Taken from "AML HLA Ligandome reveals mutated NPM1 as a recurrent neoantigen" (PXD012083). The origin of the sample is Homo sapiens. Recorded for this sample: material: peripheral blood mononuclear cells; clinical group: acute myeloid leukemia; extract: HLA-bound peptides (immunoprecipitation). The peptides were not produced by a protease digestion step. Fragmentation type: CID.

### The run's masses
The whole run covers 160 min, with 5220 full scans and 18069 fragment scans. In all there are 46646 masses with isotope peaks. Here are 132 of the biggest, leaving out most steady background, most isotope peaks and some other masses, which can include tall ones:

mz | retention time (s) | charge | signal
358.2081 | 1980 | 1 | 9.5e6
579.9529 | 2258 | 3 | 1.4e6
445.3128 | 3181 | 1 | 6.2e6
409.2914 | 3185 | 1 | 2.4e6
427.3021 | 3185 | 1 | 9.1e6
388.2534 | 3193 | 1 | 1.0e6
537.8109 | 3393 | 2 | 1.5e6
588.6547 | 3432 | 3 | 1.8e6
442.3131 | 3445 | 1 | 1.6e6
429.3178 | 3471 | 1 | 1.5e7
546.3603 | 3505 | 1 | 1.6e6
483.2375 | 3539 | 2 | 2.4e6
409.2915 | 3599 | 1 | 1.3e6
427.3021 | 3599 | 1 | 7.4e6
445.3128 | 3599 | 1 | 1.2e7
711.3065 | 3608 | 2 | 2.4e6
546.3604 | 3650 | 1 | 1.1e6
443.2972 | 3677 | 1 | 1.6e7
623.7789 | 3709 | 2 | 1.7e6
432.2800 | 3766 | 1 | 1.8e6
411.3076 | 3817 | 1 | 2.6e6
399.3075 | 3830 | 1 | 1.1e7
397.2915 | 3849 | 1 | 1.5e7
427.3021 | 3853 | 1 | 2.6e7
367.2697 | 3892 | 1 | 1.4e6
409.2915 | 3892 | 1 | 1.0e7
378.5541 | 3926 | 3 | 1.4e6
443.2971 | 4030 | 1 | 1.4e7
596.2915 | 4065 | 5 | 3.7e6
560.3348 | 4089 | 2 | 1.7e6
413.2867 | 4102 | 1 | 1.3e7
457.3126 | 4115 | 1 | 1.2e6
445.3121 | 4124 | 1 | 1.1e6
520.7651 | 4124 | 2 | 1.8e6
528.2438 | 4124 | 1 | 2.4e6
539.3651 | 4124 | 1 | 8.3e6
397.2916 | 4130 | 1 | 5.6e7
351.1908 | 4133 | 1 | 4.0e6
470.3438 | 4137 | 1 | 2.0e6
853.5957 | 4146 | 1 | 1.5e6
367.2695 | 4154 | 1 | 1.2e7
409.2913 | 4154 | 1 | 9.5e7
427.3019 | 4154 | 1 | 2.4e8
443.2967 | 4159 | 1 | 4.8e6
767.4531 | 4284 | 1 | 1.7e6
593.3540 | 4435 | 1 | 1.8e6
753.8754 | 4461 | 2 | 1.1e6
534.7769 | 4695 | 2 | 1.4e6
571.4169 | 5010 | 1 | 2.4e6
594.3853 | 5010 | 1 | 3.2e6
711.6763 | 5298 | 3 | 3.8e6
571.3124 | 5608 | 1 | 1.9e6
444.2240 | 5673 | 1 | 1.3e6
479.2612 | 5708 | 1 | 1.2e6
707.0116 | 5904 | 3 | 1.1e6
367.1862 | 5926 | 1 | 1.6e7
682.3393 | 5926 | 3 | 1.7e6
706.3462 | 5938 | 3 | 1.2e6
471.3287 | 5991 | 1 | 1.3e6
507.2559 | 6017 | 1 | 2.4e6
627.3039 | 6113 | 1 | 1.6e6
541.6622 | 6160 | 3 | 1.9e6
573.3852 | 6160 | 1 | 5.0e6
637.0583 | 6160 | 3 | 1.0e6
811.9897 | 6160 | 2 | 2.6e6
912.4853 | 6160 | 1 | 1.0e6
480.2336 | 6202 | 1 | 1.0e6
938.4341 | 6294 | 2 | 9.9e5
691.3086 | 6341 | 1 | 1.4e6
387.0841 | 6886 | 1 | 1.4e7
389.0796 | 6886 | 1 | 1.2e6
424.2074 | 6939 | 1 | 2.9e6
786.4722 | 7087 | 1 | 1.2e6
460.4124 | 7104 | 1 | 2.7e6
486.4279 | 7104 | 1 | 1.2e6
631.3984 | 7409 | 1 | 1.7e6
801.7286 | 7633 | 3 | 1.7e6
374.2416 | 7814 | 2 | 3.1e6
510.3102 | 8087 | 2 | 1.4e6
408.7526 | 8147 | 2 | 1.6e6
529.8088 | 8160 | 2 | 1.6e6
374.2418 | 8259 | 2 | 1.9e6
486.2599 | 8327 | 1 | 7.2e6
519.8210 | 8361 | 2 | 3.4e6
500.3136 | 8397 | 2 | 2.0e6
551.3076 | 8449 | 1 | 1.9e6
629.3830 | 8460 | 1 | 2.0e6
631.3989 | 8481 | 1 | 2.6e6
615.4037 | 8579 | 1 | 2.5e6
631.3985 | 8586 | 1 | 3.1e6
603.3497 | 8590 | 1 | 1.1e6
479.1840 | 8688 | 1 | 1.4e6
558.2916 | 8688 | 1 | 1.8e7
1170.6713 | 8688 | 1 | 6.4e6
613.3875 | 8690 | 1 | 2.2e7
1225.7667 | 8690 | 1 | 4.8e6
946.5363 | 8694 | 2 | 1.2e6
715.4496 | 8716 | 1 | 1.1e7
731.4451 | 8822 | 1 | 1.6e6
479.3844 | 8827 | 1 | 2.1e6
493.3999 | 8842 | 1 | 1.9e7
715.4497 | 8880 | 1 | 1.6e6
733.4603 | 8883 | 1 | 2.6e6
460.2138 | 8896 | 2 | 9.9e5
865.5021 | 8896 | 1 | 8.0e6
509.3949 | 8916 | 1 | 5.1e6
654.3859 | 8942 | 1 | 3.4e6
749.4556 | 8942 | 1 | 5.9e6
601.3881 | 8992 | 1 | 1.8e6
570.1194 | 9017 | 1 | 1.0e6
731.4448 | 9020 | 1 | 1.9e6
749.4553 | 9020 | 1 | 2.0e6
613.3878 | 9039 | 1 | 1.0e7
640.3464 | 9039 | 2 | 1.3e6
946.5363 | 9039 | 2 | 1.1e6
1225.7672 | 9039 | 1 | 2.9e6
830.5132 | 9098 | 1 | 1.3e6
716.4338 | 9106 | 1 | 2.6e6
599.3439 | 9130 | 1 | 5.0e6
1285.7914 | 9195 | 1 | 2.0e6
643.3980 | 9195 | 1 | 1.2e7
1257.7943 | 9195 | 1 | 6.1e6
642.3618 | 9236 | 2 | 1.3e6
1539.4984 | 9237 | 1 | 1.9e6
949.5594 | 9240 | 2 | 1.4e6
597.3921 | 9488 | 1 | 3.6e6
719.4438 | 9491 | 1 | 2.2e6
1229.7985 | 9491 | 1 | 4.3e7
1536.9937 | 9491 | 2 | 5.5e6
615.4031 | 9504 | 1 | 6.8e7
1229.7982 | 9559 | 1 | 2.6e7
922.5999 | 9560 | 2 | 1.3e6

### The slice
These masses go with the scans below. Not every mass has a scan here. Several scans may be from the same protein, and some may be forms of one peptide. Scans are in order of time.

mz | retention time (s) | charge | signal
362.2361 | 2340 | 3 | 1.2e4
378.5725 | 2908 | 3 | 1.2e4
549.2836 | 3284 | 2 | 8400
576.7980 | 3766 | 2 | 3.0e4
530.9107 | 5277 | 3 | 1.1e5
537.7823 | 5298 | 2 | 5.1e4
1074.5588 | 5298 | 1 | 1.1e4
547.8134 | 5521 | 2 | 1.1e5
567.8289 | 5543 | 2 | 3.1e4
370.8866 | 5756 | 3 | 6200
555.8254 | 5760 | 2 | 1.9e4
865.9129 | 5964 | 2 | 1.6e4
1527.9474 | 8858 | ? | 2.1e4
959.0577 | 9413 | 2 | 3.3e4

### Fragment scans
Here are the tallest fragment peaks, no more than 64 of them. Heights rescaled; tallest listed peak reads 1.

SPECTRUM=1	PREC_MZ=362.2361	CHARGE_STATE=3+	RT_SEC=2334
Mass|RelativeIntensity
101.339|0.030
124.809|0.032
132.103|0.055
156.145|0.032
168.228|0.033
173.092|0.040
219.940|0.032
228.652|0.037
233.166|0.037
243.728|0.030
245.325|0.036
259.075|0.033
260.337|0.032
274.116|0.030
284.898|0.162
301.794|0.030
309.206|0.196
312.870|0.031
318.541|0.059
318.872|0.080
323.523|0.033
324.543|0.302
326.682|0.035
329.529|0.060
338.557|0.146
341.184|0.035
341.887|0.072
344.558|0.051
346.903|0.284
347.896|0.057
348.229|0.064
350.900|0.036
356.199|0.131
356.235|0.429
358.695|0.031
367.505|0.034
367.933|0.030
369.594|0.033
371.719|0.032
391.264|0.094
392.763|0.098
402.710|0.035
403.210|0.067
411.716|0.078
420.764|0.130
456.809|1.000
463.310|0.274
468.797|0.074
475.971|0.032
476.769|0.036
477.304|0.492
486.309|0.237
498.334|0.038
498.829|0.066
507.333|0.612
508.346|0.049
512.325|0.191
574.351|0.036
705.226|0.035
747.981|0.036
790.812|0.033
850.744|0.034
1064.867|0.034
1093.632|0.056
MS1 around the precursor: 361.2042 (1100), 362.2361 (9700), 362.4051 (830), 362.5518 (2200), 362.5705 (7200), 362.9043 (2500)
Match: ATKRVRQLL
Estimated confidence: confident, 99%
Source protein: Golgi phosphoprotein 3 (GOLPH3, Q9H4A6)
Explained peaks: {"132.103": "y1", "173.092": "b2", "338.557": "y8^3", "356.235": "precursor-H2O^3", "392.763": "y6^2", "420.764": "b7^2", "456.809": "y7^2", "477.304": "b8^2", "507.333": "y8^2", "512.325": "y4-NH3"}

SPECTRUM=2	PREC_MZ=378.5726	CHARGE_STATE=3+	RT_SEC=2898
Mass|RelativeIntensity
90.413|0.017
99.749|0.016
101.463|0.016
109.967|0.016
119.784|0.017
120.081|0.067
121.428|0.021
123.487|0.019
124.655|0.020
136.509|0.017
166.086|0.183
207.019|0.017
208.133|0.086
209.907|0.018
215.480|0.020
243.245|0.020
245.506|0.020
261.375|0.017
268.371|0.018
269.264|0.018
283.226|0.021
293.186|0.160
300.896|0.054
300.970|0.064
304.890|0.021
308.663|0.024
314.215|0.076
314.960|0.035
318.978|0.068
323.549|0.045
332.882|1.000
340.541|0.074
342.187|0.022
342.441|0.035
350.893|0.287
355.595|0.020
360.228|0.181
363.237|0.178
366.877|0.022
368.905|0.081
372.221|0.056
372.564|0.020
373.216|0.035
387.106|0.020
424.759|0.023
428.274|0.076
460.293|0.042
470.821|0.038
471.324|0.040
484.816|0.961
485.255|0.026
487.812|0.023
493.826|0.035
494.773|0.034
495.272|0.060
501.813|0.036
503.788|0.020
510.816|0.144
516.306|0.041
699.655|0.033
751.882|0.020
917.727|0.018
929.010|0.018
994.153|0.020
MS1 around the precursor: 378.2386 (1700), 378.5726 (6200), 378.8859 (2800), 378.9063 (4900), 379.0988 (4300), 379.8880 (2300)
Match: ITKRKEVIF
Estimated confidence: confident, 99%
Source protein: Myb/SANT-like DNA-binding domain-containing protein 4 (MSANTD4, Q8NCY6)
Explained peaks: {"120.081": "imm(F)", "166.086": "y1", "314.215": "b5^2", "360.228": "y3-H2O", "372.564": "precursor-H2O^3", "428.274": "b7^2", "460.293": "y7^2", "484.816": "b8^2", "501.813": "y8-H2O^2", "510.816": "y8^2"}

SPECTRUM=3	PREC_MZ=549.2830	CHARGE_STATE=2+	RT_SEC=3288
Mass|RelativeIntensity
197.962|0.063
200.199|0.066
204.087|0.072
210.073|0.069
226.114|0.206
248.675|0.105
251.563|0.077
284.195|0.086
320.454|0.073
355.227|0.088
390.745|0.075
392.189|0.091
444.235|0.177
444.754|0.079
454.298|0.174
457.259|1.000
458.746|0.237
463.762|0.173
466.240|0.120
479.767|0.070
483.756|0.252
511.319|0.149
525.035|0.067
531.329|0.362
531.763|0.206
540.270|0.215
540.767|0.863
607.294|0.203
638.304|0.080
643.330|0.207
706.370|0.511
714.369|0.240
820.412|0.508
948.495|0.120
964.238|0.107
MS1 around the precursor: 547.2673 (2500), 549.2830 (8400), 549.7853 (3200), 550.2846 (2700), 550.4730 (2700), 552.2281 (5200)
Match: GRMVYVNKM
Estimated confidence: confident, 99%
Source protein: DNA mismatch repair protein Mlh3 (MLH3, Q9UHC1)
Explained peaks: {"392.189": "y3", "444.235": "b4", "466.240": "b8-NH3^2", "540.270": "precursor-H2O^2", "540.767": "precursor-NH3^2", "607.294": "b5", "706.370": "b6", "820.412": "b7", "948.495": "b8"}

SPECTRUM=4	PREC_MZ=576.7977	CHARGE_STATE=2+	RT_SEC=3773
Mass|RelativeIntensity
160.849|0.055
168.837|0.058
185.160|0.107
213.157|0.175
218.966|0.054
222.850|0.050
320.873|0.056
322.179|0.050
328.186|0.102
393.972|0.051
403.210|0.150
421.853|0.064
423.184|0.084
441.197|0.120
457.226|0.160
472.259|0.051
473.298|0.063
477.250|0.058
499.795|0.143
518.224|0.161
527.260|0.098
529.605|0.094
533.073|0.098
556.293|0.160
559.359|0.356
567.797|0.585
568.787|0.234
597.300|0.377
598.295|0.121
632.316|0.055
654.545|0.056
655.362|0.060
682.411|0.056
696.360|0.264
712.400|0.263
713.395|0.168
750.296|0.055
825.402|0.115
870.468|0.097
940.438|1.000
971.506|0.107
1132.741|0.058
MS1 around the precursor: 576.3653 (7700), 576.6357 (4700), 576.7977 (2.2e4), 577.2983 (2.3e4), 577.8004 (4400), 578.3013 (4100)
Match: VIDEVRTGTY
Estimated confidence: confident, 99%
Source protein: Tubulin alpha-1B chain (TUBA1B, P68363) (or a close relative)
Explained peaks: {"185.160": "a2", "213.157": "b2", "328.186": "b3", "423.184": "y4-H2O", "441.197": "y4", "457.226": "b4", "477.250": "b9-H2O^2", "527.260": "y9^2", "556.293": "b5", "567.797": "precursor-H2O^2", "597.300": "y5", "696.360": "y6", "712.400": "b6", "825.402": "y7", "870.468": "b8", "940.438": "y8", "971.506": "b9"}

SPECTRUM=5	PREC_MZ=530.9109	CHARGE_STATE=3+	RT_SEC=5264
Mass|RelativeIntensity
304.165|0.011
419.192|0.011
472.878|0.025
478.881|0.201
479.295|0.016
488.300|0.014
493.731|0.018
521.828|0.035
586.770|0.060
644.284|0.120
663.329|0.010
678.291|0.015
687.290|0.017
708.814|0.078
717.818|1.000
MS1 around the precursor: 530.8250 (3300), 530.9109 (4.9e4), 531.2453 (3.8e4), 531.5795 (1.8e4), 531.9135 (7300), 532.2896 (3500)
Match: RFMDDIACMIGYR
Estimated confidence: unlikely, 30%
Next best: anything else (likely, 70%)
Source protein: Sodium- and chloride-dependent creatine transporter 1 (SLC6A8, P48029), if the peptide is right
Explained peaks: {"478.881": "y12^3", "644.284": "y11^2", "708.814": "b12^2", "717.818": "y12^2"}

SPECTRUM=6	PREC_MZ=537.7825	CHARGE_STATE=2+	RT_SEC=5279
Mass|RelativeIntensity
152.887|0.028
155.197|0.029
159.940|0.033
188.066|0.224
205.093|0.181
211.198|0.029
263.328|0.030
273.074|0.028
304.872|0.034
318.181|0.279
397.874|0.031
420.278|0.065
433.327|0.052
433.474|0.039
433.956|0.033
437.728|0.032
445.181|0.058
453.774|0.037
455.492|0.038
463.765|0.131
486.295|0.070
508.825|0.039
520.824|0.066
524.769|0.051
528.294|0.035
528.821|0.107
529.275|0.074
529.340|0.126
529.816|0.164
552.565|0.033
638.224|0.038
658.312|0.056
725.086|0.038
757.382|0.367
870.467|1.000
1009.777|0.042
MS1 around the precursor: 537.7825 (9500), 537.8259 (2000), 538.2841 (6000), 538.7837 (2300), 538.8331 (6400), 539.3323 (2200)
Match: KANTNEVLW
Estimated confidence: confident, 98%
Source protein: Golgi phosphoprotein 3 (GOLPH3, Q9H4A6)
Explained peaks: {"318.181": "y2", "529.275": "b5", "658.312": "b6", "757.382": "b7", "870.467": "b8"}

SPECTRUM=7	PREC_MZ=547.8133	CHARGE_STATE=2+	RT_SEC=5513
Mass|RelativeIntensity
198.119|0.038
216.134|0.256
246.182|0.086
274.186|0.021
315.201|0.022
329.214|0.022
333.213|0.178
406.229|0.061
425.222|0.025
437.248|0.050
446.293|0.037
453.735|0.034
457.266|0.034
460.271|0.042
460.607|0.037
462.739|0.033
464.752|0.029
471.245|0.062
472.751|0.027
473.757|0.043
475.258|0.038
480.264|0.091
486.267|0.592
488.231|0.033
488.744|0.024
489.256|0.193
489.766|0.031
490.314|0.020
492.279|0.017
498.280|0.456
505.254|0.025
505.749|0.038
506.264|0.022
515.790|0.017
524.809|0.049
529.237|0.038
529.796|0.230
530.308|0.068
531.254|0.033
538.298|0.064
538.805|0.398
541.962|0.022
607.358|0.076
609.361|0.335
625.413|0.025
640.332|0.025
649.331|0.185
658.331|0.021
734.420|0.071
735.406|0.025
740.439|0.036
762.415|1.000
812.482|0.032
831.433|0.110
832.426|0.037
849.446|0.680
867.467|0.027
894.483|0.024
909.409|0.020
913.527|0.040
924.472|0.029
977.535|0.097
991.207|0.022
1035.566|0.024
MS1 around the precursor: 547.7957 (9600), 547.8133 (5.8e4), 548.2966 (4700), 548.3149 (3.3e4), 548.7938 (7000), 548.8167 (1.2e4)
Match: RLTDYISKV
Estimated confidence: confident, 99%
Source protein: PRA1 family protein 3 (ARL6IP5, O75915)
Explained peaks: {"216.134": "int SK", "246.182": "y2", "315.201": "y3-H2O", "333.213": "y3", "425.222": "b7^2", "446.293": "y4", "480.264": "b8-H2O^2", "486.267": "b4", "492.279": "int YISK", "538.805": "precursor-H2O^2", "609.361": "y5", "649.331": "b5", "734.420": "a6", "762.415": "b6", "831.433": "b7-H2O", "832.426": "b7-NH3", "849.446": "b7", "977.535": "b8"}

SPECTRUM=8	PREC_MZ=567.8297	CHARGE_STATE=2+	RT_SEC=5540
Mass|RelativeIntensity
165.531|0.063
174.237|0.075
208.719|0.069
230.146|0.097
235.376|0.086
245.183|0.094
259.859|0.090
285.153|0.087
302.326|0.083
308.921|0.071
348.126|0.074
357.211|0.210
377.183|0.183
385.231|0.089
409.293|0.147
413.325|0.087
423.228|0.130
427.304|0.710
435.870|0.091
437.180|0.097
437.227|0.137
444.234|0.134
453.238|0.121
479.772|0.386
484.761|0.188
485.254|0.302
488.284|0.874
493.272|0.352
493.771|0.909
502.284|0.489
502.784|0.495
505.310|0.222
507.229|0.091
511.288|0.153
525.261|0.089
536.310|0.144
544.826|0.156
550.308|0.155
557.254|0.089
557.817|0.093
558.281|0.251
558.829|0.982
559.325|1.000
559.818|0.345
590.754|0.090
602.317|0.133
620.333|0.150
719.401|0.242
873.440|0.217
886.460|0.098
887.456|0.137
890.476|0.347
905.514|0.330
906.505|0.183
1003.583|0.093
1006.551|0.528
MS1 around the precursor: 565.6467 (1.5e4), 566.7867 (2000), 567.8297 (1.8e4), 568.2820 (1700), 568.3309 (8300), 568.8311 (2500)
Match: KTFKDVGNLL
Estimated confidence: confident, 99%
Source protein: Structural maintenance of chromosomes protein 4 (SMC4, Q9NTJ3)
Explained peaks: {"230.146": "b2", "245.183": "y2", "285.153": "int GNL", "437.227": "b8-NH3^2", "488.284": "b4-NH3", "493.272": "b9-H2O^2", "493.771": "b9-NH3^2", "502.284": "b9^2", "502.784": "b9^2 13C", "505.310": "b4", "558.829": "precursor-H2O^2", "559.325": "precursor-NH3^2", "602.317": "b5-H2O", "620.333": "b5", "719.401": "b6", "873.440": "b8-NH3", "890.476": "b8", "905.514": "y8", "1006.551": "y9"}

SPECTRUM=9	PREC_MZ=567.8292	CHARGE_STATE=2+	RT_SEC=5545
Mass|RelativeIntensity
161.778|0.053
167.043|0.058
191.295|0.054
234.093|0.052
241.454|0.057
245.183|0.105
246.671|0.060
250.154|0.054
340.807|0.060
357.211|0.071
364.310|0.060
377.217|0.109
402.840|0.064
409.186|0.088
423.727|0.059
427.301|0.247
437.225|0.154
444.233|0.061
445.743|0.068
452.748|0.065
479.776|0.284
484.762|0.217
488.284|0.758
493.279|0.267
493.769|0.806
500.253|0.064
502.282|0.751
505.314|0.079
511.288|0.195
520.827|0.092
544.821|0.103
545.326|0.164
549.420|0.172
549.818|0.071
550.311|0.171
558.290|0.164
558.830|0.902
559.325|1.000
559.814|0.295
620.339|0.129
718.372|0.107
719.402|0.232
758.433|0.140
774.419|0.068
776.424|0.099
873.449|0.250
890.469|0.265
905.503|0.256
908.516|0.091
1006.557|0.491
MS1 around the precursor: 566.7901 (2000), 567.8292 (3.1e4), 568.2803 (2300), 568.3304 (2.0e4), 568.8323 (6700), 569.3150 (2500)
Same precursor as scan 8 and at about the same time. The peaks in common include scan 8's b4, b5, b6, b8, b9^2, y2, y8 and y9.
Match: KTFKDVGNLL
Estimated confidence: confident, 99%
Source protein: Structural maintenance of chromosomes protein 4 (SMC4, Q9NTJ3)
Explained peaks: {"245.183": "y2", "377.217": "b3", "437.225": "b8-NH3^2", "445.743": "b8^2", "488.284": "b4-NH3", "493.279": "b9-H2O^2", "493.769": "b9-NH3^2", "502.282": "b9^2", "505.314": "b4", "558.830": "precursor-H2O^2", "559.325": "precursor-NH3^2", "620.339": "b5", "719.402": "b6", "758.433": "y7", "776.424": "b7", "873.449": "b8-NH3", "890.469": "b8", "905.503": "y8", "1006.557": "y9"}

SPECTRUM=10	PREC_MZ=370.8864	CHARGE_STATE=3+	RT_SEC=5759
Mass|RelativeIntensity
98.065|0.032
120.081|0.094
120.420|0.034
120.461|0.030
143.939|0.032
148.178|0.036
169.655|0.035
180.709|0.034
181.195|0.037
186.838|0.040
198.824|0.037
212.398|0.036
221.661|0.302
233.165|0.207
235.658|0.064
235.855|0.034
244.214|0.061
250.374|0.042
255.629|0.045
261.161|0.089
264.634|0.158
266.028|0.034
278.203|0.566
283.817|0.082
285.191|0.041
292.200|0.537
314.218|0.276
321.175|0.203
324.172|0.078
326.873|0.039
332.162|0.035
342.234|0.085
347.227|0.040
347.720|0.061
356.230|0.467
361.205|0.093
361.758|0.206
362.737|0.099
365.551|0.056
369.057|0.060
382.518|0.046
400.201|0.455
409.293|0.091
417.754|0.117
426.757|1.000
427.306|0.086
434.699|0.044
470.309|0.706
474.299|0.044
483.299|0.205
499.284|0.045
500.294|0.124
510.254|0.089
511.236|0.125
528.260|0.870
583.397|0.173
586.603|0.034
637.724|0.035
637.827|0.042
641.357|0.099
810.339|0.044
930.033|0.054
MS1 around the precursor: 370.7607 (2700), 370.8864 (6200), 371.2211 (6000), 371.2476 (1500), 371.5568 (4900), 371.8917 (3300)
Match: IRTVIQIHM
Estimated confidence: probable, 95%
Source protein: ATP-dependent RNA helicase DHX15 (DHX15, O43143)
Explained peaks: {"235.658": "b4^2", "264.634": "y4^2", "292.200": "b5^2", "321.175": "y5^2", "347.227": "b6-H2O^2", "347.720": "b6-NH3^2", "356.230": "b6^2", "400.201": "y3", "470.309": "b4", "499.284": "y8^2", "511.236": "y4-NH3", "528.260": "y4", "583.397": "b5"}

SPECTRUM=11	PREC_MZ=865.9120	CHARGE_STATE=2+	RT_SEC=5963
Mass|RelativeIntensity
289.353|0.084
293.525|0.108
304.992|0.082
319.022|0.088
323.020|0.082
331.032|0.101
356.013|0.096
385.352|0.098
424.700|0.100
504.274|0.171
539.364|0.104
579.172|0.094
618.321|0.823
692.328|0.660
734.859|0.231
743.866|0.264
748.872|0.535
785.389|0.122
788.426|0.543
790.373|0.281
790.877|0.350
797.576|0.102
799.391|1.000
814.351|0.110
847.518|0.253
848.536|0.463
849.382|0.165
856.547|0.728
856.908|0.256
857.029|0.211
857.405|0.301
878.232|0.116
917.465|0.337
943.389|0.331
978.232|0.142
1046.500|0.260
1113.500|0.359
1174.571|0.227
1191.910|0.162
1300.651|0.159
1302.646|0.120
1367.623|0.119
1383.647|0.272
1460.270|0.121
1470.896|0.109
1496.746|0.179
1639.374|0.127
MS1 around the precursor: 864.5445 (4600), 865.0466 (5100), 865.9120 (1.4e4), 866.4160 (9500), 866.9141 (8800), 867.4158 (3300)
Match: DALEQQEEGINRLTD
Estimated confidence: confident, 99%
Source protein: PRA1 family protein 3 (ARL6IP5, O75915)
Explained peaks: {"504.274": "y4", "618.321": "y5", "692.328": "b12^2", "748.872": "b13^2", "788.426": "y7", "790.877": "b14-NH3^2", "799.391": "b14^2", "814.351": "b7", "856.908": "precursor-H2O^2", "857.405": "precursor-NH3^2", "917.465": "y8", "943.389": "b8", "1046.500": "y9", "1113.500": "b10", "1174.571": "y10", "1302.646": "y11", "1383.647": "b12", "1496.746": "b13"}

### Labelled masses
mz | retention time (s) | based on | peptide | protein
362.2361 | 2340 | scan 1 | ATKRVRQLL | GOLPH3
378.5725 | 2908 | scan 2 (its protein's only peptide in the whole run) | ITKRKEVIF | MSANTD4 (rests on one peptide)
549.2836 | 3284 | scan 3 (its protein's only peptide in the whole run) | GRMVYVNKM | MLH3 (rests on one peptide)
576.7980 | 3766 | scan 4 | VIDEVRTGTY | TUBA1B (or a close relative)
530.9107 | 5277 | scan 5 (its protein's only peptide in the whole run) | RFMDDIACMIGYR (only a guess) | SLC6A8, if the peptide is right (rests on one peptide)
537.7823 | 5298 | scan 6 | KANTNEVLW | GOLPH3
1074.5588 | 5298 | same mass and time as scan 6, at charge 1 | KANTNEVLW | GOLPH3
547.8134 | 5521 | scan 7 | RLTDYISKV | ARL6IP5
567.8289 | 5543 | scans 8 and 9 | KTFKDVGNLL | SMC4
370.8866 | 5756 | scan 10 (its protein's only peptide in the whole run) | IRTVIQIHM | DHX15 (rests on one peptide)
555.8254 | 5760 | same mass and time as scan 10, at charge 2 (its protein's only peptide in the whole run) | IRTVIQIHM | DHX15 (rests on one peptide)
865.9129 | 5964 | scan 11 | DALEQQEEGINRLTD | ARL6IP5
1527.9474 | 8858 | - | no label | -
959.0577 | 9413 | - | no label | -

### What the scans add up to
- Scans 1 and 6: 2 peptides of Golgi phosphoprotein 3 (GOLPH3, Q9H4A6). These scans cover residues 264-272 and 282-290 of its 298 residues.
- Scans 7 and 11: 2 peptides of PRA1 family protein 3 (ARL6IP5, O75915). These scans cover residues 167-186 of its 188 residues.